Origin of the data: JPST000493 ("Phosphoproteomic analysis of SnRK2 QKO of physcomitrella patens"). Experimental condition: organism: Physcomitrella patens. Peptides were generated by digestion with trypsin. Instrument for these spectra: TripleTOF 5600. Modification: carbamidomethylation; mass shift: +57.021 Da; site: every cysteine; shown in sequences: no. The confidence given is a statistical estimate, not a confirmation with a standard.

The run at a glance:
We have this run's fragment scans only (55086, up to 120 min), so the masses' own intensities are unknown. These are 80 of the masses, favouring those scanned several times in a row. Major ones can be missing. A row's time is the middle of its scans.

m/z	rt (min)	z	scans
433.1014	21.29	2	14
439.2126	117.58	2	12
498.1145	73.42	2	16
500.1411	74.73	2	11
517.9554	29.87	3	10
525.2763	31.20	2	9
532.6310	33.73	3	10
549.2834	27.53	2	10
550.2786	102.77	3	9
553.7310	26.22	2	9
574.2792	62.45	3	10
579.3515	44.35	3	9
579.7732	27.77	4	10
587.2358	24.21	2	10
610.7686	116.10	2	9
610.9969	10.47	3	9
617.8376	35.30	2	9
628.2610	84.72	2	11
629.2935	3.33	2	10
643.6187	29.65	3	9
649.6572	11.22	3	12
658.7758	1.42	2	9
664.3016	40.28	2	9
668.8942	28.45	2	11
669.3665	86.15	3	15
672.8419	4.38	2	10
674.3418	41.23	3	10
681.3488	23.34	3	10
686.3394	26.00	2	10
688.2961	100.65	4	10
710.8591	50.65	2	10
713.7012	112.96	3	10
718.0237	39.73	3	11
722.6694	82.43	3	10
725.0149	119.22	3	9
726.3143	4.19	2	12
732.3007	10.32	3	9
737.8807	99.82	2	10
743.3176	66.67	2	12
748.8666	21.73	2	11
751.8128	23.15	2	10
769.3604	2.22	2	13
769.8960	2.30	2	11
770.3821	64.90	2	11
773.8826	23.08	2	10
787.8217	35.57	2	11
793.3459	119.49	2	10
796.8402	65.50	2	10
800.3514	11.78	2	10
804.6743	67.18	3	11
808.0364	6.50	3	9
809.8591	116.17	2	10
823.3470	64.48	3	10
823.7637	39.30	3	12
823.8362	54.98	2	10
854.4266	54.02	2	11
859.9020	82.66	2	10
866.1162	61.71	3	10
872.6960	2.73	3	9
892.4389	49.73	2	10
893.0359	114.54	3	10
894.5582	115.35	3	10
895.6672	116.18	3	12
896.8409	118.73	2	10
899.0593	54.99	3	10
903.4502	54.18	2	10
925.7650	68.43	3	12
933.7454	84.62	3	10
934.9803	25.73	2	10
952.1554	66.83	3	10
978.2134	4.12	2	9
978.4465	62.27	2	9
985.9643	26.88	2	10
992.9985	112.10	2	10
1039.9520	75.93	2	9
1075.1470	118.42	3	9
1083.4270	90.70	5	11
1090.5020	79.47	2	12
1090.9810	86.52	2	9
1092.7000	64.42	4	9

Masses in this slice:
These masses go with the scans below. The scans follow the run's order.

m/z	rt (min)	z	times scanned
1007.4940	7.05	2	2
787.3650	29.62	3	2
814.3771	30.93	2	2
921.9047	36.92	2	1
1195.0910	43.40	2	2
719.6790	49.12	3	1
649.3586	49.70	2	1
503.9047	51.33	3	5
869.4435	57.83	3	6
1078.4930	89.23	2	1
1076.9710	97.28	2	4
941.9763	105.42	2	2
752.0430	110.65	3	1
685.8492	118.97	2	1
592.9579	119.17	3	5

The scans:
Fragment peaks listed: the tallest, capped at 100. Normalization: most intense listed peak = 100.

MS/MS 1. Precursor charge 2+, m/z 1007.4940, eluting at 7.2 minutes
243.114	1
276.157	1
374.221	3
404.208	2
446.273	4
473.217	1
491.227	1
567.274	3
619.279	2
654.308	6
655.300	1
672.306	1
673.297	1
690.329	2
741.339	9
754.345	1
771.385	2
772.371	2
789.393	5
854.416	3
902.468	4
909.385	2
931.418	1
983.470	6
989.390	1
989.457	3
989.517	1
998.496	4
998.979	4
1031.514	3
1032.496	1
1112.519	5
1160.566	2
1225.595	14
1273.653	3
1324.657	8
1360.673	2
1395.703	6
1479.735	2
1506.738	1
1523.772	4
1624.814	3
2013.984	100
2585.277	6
Peak identities:
276.157: y2 +EK
404.208: y3 +Q
567.274: y4 +Y
654.308: y5 +S
741.339: y6 +S
854.416: y7 +I
983.470: y8 +E
1112.519: y9 +E
1225.595: y10 +L
1324.657: y11 +V
1395.703: y12 +A
1523.772: y13 +Q
1624.814: y14 +T
491.227: b5
619.279: b6 +Q
690.329: b7 +A
789.393: b8 +V
902.468: b9 +L
1031.514: b10 +E
1160.566: b11 +E
1273.653: b12 +I
1360.673: b13 +S
1506.738: y13-NH3
473.217: b5-H2O
672.306: b7-H2O
673.297: b7-NH3
771.385: b8-H2O
772.371: b8-NH3
998.496: precursor-H2O++
998.979: precursor-NH3++
2013.984: precursor
Peptide candidates: {"GGQFTQAVLEEISSYQEK": "very high, 99%"}

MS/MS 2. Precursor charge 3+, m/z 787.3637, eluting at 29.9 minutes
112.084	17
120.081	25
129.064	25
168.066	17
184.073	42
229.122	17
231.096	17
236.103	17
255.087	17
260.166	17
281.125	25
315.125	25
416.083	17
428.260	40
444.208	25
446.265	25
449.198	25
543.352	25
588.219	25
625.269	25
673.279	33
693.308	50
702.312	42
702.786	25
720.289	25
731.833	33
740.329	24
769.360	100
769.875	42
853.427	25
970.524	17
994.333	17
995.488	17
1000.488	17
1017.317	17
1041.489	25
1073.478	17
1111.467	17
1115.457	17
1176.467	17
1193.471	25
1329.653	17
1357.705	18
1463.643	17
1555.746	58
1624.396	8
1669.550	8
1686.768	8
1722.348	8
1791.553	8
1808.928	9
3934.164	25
Peak identities: -
Peptide candidates: unassigned

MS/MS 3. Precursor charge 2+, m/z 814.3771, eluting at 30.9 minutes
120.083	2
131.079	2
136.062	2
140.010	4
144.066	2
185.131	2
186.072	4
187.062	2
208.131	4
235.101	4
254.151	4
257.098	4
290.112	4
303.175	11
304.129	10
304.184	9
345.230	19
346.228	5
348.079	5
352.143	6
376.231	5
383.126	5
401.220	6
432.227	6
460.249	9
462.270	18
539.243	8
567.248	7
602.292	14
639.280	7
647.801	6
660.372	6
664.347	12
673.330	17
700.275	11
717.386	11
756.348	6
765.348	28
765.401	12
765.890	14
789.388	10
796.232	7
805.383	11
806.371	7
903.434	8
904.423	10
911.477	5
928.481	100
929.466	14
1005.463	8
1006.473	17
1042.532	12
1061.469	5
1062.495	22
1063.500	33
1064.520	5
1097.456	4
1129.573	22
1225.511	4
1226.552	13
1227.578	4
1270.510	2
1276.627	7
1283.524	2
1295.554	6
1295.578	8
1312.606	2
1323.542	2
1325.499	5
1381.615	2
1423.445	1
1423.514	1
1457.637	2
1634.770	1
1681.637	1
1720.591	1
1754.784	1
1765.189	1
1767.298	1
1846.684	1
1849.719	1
Peak identities:
345.230: y3 +AVR
460.249: y4 +D
660.372: y6 +TV
717.386: y7 +G
928.481: y9 +PN
1042.532: y10 +N
1129.573: y11 +S
1276.627: y12 +F
185.131: b2 +LA
700.275: b6
1283.524: b12
673.330: y13-H3PO4++
254.151: b3-H3PO4
401.220: b4-H3PO4
602.292: b6-H3PO4
765.401: precursor-H3PO4++
805.383: precursor-H2O++
120.083: F immonium
Peptide candidates: {"LAS(ph)FSNPNGTVDAVR": "very high, 99%"}

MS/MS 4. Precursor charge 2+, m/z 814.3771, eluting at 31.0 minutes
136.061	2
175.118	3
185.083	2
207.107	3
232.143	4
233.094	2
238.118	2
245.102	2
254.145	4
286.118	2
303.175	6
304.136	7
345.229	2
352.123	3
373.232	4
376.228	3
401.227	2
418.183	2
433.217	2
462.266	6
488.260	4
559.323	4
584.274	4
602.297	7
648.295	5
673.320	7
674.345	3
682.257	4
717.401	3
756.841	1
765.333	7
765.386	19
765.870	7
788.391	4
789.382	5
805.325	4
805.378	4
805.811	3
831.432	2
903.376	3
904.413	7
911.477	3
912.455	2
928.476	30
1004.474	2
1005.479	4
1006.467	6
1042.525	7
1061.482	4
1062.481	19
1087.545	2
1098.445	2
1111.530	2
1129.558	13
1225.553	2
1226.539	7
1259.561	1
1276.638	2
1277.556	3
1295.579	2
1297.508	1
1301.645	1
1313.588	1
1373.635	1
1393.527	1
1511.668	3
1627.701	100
The same precursor as scan 3 and at about the same time. The peaks in common include that scan's y3, y7, y9, y10, y11 and y12.
Peak identities:
175.118: y1 +R
345.229: y3 +AV
559.323: y5 +VD
717.401: y7 +GT
831.432: y8 +N
928.476: y9 +P
1042.525: y10 +N
1129.558: y11 +S
1276.638: y12 +F
352.123: b3 +LAS(ph)
1111.530: y11-H2O
673.320: y13-H3PO4++
254.145: b3-H3PO4
602.297: b6-H3PO4
682.257: b6-H2O
765.386: precursor-H3PO4++
805.378: precursor-H2O++
Peptide candidates: {"LAS(ph)FSNPNGTVDAVR": "very high, 99%"}

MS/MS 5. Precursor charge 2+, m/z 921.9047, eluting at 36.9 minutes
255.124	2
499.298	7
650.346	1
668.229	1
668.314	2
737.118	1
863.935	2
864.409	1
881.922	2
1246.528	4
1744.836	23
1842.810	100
Peak identities:
499.298: y5
650.346: y12-H3PO4++
1246.528: b12-H3PO4
1842.810: precursor
Peptide candidates: {"SGGEDAEEVRFS(ph)PGGLR": "low, 60%"}

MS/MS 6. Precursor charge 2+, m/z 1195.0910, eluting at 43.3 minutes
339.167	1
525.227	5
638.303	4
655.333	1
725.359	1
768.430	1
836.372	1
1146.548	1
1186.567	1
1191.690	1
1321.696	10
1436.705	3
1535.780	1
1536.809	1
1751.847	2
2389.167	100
Peak identities:
655.333: y5
768.430: y6 +I
1321.696: y11
1436.705: y12 +D
1535.780: y13 +V
1751.847: y15 +SE
339.167: b3 +(pyro)-QLN
525.227: b5 +AD
638.303: b6 +I
725.359: b7 +S
836.372: b8-H2O
1186.567: precursor-NH3++
2389.167: precursor
Peptide candidates: {"(pyro)-QLNADISEVDPEIVDIIEHEK": "high, 90%"}

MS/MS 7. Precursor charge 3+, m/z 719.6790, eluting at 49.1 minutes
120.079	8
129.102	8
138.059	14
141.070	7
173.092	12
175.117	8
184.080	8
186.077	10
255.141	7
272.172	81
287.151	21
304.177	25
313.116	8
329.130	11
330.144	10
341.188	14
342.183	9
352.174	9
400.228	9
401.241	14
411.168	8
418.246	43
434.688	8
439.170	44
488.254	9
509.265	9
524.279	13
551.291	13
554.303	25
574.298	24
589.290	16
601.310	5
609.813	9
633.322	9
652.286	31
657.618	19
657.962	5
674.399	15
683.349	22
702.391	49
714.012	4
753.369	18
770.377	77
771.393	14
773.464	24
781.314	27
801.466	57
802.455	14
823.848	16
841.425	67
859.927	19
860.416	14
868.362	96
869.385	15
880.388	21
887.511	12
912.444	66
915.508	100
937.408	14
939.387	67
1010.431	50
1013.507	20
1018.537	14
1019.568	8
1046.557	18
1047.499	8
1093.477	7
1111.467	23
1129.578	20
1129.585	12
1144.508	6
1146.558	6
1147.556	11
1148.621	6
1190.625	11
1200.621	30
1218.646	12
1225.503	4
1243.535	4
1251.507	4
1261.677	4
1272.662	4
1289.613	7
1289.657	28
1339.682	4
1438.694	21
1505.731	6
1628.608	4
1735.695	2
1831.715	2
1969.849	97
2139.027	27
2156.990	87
Peak identities:
175.117: y1 +R
272.172: y2 +P
439.170: y3 +S(ph)
652.286: y5 +NV
781.314: y6 +E
868.362: y7 +S
434.688: y7++
939.387: y8 +A
1010.431: y9 +A
1111.467: y10 +T
304.177: b2 +FR
488.254: b4 +PS
702.391: b6 +TI
801.466: b7 +V
401.241: b7++
915.508: b8 +N
1046.557: b9 +M
574.298: b10++ +T
1218.646: b11 +A
609.813: b11++
1289.657: b12 +A
1505.731: b14 +SE
753.369: b14++
859.927: b16++ +NV
255.141: y2-NH3
341.188: y3-H3PO4
554.303: y5-H3PO4
683.349: y6-H3PO4
342.183: y6-H3PO4++
770.377: y7-H3PO4
841.425: y8-H3PO4
912.444: y9-H3PO4
1013.507: y10-H3PO4
1093.477: y10-H2O
1225.503: y11-NH3
287.151: b2-NH3
1129.585: b10-H2O
1200.621: b11-H2O
601.310: b11-NH3++
1272.662: b12-NH3
674.399: a6
773.464: a7
887.511: a8
1190.625: a11
1261.677: a12
714.012: precursor-NH3+++
173.092: int. TA
120.079: F immonium
Peptide candidates: {"FRPSTIVNMTAASENVS(ph)PR": "very high, 99%"}

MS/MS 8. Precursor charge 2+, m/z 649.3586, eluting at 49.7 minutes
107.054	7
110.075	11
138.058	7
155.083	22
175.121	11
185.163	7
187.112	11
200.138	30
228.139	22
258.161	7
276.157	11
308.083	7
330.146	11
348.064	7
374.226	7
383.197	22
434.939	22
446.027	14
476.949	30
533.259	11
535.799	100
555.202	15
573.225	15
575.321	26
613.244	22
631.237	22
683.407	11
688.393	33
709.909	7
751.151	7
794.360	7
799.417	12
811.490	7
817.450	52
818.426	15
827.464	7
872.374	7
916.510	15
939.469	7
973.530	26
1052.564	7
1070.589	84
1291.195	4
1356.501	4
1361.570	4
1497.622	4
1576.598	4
Peak identities:
175.121: y1 +R
575.321: y5
688.393: y6 +I
817.450: y7 +E
916.510: y8 +V
973.530: y9 +G
1070.589: y10 +P
535.799: y10++
228.139: b2 +NI
799.417: y7-H2O
1052.564: y10-H2O
200.138: a2
155.083: int. PG
383.197: int. PGVE
Peptide candidates: {"NIPGVEIVSVDR": "very high, 99%"}

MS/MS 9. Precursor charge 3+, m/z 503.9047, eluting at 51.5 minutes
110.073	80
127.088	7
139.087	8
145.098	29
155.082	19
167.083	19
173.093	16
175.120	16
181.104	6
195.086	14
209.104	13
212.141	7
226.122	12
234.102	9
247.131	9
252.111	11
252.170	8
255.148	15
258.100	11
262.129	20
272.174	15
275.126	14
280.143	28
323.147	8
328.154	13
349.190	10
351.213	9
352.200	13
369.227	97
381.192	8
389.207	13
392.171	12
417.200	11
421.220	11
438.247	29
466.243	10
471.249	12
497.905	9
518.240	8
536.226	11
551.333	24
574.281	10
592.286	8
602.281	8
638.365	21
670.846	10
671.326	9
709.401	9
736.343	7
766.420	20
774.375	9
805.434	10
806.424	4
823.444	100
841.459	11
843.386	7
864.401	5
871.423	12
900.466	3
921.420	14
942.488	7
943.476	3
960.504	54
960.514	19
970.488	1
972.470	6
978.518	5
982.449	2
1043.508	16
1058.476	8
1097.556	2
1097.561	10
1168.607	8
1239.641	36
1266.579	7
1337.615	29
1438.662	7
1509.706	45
Peak identities:
175.120: y1 +R
272.174: y2 +P
369.227: y3 +P
536.226: y4 +S(ph)
736.343: y6 +SL
864.401: y8 +GA
921.420: y9 +G
1058.476: y10 +H
1266.579: y12 +AH
1337.615: y13 +A
1438.662: y14 +T
173.093: b2 +AT
774.375: b9
255.148: y2-NH3
351.213: y3-H2O
352.200: y3-NH3
438.247: y4-H3PO4
551.333: y5-H3PO4
638.365: y6-H3PO4
709.401: y7-H3PO4
766.420: y8-H3PO4
823.444: y9-H3PO4
960.504: y10-H3PO4
1097.561: y11-H3PO4
1168.607: y12-H3PO4
1239.641: y13-H3PO4
670.846: y14-H3PO4++
155.082: b2-H2O
226.122: b3-H2O
843.386: b10-H2O
1043.508: b12-H3PO4
145.098: a2
471.249: precursor-H3PO4+++
497.905: precursor-H2O+++
1509.706: precursor
209.104: int. AH
247.131: int. HH-CO
252.111: int. HGG
275.126: int. HH
280.143: int. AAH
323.147: int. HGGA
381.192: int. TAAH
417.200: int. AAHH
110.073: H immonium
Peptide candidates: {"ATAAHHGGASLS(ph)PPR": "very high, 99%"}

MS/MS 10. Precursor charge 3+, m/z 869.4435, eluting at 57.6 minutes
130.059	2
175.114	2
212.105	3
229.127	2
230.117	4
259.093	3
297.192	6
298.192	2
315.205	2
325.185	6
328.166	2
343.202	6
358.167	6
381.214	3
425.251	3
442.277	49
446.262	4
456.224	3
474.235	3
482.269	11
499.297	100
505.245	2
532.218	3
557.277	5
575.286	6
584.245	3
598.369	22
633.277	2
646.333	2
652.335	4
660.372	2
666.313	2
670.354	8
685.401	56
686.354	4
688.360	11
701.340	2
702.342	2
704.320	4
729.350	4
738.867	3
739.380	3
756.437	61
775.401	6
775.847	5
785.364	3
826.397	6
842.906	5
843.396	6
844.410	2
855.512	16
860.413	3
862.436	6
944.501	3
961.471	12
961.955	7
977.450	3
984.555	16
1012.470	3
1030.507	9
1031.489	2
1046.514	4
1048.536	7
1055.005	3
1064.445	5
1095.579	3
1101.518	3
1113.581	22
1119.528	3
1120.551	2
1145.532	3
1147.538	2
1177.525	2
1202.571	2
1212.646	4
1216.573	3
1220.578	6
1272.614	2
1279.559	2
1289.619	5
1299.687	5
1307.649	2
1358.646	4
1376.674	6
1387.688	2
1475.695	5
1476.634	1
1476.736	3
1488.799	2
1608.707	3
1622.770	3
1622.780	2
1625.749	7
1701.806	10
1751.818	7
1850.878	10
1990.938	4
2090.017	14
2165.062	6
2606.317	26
Peak identities:
442.277: y4
499.297: y5 +G
598.369: y6 +V
685.401: y7 +S
756.437: y8 +A
855.512: y9 +V
984.555: y10 +E
1113.581: y11 +E
1212.646: y12 +V
1299.687: y13 +S
230.117: b3 +AGT
343.202: b4 +I
474.235: b5 +M
575.286: b6 +T
688.360: b7 +L
775.401: b8 +S
862.436: b9 +S
1220.578: b12 +WAT
1307.649: b13 +S
1622.770: b16 +SVE
1751.818: b17 +E
1850.878: b18 +V
2165.062: b22
425.251: y4-NH3
482.269: y5-NH3
1095.579: y11-H2O
212.105: b3-H2O
325.185: b4-H2O
456.224: b5-H2O
557.277: b6-H2O
670.354: b7-H2O
844.410: b9-H2O
1030.507: b10-H2O
1101.518: b11-H2O
1202.571: b12-H2O
1289.619: b13-H2O
1376.674: b14-H2O
1475.695: b15-H2O
1990.938: b20-H2O
2090.017: b21-H2O
315.205: a4
660.372: a7
2606.317: precursor
259.093: int. EE
Peptide candidates: {"AGTIMTLSSWATSSVEEVASVGPGIR": "very high, 99%"}

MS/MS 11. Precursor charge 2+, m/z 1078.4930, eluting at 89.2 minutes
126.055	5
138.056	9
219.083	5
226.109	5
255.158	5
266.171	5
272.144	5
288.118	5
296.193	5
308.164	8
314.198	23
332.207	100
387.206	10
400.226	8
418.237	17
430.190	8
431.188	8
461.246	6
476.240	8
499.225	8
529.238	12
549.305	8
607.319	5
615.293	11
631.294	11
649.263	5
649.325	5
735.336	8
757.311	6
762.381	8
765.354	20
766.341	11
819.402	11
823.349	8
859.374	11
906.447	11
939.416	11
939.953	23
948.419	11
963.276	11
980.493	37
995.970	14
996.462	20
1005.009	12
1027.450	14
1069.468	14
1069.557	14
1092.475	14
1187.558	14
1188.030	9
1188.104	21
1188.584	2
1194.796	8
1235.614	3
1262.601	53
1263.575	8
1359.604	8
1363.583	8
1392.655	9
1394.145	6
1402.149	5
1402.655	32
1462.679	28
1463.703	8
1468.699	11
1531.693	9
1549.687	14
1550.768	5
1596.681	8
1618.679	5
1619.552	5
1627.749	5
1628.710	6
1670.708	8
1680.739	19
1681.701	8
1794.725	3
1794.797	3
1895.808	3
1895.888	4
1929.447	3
Peak identities:
476.240: y4
765.354: y7 +ASM
1670.708: y16
819.402: b7
906.447: b8 +S
1092.475: b10 +AD
1262.601: b12 +AV
1462.679: b14 +EA
1549.687: b15 +S
1680.739: b16 +M
1794.797: b17 +N
1895.808: b18 +T
948.419: b18++
1531.693: b15-H2O
766.341: b15-H2O++
939.416: b18-H2O++
995.970: b19-H2O++
996.462: b19-NH3++
1069.468: precursor-H2O++
288.118: int. EAS
Peptide candidates: {"RLSEEGFSADAVEASMNTIE": "very high, 99%"}

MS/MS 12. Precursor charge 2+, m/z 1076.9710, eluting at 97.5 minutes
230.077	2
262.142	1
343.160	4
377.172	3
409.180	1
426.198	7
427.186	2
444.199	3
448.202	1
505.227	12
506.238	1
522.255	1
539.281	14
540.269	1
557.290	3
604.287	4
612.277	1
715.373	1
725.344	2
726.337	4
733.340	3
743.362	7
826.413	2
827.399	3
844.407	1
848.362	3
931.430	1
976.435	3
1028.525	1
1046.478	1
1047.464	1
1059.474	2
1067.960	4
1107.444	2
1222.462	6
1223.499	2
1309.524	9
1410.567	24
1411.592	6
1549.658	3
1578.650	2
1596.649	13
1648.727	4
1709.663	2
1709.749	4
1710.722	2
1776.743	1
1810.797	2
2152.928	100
Peak identities:
262.142: y2 +DK
377.172: y3 +D
448.202: y4 +A
505.227: y5 +G
604.287: y6 +V
733.340: y7 +E
848.362: y8 +D
976.435: y9 +Q
1107.444: y10 +M
1309.524: y12 +SD
1410.567: y13 +T
1596.649: y14 +W
1709.749: y15 +L
1810.797: y16 +T
230.077: b2 +DN
343.160: b3 +L
557.290: b5 +TL
743.362: b6 +W
844.407: b7 +T
1046.478: b9 +SD
1549.658: b13
1648.727: b14 +V
1776.743: b16 +GA
1578.650: y14-H2O
426.198: b4-H2O
427.186: b4-NH3
539.281: b5-H2O
540.269: b5-NH3
726.337: b6-NH3
826.413: b7-H2O
827.399: b7-NH3
715.373: a6
1067.960: precursor-H2O++
2152.928: precursor
Peptide candidates: {"DNLTLWTSDMQDEVGADDK": "very high, 99%"}

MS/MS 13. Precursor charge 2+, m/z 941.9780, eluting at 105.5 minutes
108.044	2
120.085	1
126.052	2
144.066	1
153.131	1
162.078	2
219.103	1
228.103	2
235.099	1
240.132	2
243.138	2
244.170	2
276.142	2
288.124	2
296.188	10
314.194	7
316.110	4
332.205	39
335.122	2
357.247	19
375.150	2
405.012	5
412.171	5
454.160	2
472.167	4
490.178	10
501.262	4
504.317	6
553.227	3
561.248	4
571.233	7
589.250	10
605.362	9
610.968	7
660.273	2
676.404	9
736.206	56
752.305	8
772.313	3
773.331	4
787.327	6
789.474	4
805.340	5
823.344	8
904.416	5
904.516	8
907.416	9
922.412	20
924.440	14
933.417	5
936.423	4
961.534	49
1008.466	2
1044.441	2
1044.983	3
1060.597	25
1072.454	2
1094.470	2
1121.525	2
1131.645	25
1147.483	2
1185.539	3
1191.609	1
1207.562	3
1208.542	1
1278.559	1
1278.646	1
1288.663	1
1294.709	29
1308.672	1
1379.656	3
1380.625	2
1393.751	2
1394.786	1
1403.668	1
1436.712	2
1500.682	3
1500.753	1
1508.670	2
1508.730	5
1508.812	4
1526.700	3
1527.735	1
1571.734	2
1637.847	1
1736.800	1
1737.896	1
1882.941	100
Peak identities:
357.247: y3 +PLK
504.317: y4 +F
605.362: y5 +T
676.404: y6 +A
789.474: y7 +I
904.516: y8 +D
961.534: y9 +G
1060.597: y10 +V
1131.645: y11 +A
1294.709: y12 +Y
1393.751: y13 +V
1508.812: y14 +D
1637.847: y15 +E
375.150: b4
490.178: b5 +D
589.250: b6 +V
752.305: b7 +Y
823.344: b8 +A
922.412: b9 +V
1094.470: b11 +GD
1207.562: b12 +I
1379.656: b14 +AT
1526.700: b15 +F
472.167: b5-H2O
571.233: b6-H2O
805.340: b8-H2O
904.416: b9-H2O
1508.670: b15-H2O
561.248: a6
1882.941: precursor
Peptide candidates: {"SSAEDVYAVGDIATFPLK": "very high, 99%"}

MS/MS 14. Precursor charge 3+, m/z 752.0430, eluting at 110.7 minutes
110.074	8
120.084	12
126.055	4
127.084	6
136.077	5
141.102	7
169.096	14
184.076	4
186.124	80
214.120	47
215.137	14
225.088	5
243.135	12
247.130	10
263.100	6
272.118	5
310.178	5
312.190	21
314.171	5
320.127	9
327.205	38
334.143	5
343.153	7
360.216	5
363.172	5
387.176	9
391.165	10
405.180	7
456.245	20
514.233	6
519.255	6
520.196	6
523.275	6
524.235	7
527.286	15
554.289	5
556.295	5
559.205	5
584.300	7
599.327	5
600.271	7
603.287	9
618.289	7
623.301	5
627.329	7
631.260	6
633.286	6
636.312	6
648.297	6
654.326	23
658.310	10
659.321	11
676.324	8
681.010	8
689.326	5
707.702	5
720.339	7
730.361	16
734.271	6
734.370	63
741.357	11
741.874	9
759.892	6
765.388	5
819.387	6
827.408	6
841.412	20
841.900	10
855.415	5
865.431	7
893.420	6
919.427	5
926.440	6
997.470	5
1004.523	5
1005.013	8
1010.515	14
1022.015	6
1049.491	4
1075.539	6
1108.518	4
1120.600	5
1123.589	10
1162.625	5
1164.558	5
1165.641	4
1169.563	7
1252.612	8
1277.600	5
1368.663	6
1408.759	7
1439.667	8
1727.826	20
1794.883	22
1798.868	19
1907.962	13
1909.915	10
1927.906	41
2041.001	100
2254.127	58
Peak identities:
247.130: y2 +ID
360.216: y3 +L
523.275: y4 +Y
1010.515: y9
1123.589: y10 +I
1252.612: y11 +E
1727.826: y16
1798.868: y17 +A
1927.906: y18 +E
2041.001: y19 +I
681.010: y19+++
214.120: b2 +NV
327.205: b3 +I
456.245: b4 +E
527.286: b5 +A
584.300: b6 +G
855.415: y16-H2O++
1909.915: y18-H2O
310.178: b3-NH3
186.124: a2
2254.127: precursor
215.137: int. IE-CO
243.135: int. IE
314.171: int. IEA
320.127: int. GFD
405.180: int. EAGF
110.074: H immonium
120.084: F immonium
136.077: Y immonium
Peptide candidates: {"NVIEAGFDGVEIHAAHAYLID": "very high, 99%"}

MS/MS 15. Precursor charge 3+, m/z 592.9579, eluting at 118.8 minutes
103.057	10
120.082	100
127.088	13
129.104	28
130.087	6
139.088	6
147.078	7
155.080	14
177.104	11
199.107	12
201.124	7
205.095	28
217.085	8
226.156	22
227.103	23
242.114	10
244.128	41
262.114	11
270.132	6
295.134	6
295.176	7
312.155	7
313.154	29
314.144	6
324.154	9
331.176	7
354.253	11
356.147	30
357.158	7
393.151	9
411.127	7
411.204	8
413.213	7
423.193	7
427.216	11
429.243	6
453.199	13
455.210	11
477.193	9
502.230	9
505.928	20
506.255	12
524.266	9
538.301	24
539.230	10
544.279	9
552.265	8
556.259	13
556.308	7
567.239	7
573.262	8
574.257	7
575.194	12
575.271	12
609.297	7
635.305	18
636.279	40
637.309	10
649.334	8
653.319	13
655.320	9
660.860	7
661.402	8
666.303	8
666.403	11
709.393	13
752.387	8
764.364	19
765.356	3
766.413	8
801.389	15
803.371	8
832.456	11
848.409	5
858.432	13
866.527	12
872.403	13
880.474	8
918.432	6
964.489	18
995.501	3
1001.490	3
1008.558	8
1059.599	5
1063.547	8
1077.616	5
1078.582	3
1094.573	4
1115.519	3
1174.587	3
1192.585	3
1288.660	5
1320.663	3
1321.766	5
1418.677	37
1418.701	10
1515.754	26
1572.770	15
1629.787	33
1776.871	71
Peak identities:
147.078: y1 +Q
244.128: y2 +P
411.127: y3 +S(ph)
539.230: y4 +K
636.279: y5 +P
764.364: y6 +K
964.489: y8 +TV
1063.547: y9 +V
1192.585: y10 +E
1418.701: y12 +PE
1515.754: y13 +P
1572.770: y14 +G
1629.787: y15 +G
205.095: b2 +FG
262.114: b3 +G
227.103: y2-NH3
313.154: y3-H3PO4
538.301: y5-H3PO4
666.403: y6-H3PO4
1174.587: y10-H2O
660.860: y12-H3PO4++
709.393: y13-H3PO4++
766.413: y15-H3PO4++
995.501: b10-H2O
177.104: a2
324.154: int. PPE
356.147: int. PEE
393.151: int. PKS(ph)
453.199: int. PPEE
455.210: int. PEEV
552.265: int. PPEEV
556.259: int. PEEVT
120.082: F immonium
Peptide candidates: {"FGGPPEEVTVKPKS(ph)PQ": "very high, 99%"}

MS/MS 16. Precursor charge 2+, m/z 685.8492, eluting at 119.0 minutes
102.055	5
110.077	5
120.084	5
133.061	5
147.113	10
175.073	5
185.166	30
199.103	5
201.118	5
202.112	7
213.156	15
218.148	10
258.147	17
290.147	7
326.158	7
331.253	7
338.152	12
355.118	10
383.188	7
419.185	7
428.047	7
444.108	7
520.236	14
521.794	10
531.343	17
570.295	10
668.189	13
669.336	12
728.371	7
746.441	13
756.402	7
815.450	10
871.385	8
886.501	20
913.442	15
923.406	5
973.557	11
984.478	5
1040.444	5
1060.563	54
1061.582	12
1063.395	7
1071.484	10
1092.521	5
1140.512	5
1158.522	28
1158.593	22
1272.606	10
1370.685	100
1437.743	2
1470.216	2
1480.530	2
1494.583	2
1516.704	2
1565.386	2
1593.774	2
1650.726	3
Peak identities:
147.113: y1 +K
218.148: y2 +A
531.343: y5 +SIL
746.441: y7 +SQ
913.442: y8 +S(ph)
984.478: y9 +A
1071.484: y10 +S
1158.522: y11 +S
213.156: b2 +IV
1040.444: b10
201.118: y2-NH3
815.450: y8-H3PO4
886.501: y9-H3PO4
1060.563: y11-H3PO4
1140.512: y11-H2O
185.166: a2
1370.685: precursor
Peptide candidates: {"IVSSAS(ph)SQSILAK": "high, 95%"}

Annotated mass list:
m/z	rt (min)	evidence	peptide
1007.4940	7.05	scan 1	GGQFTQAVLEEISSYQEK
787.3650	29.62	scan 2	unknown
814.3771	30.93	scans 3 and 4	LAS(ph)FSNPNGTVDAVR
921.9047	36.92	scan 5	SGGEDAEEVRFS(ph)PGGLR (uncertain)
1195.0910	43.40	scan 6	(pyro)-QLNADISEVDPEIVDIIEHEK
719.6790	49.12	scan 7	FRPSTIVNMTAASENVS(ph)PR
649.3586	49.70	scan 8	NIPGVEIVSVDR
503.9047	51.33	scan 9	ATAAHHGGASLS(ph)PPR
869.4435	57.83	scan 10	AGTIMTLSSWATSSVEEVASVGPGIR
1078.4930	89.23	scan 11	RLSEEGFSADAVEASMNTIE
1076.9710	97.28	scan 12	DNLTLWTSDMQDEVGADDK
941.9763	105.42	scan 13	SSAEDVYAVGDIATFPLK
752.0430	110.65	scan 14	NVIEAGFDGVEIHAAHAYLID
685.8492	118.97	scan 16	IVSSAS(ph)SQSILAK
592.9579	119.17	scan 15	FGGPPEEVTVKPKS(ph)PQ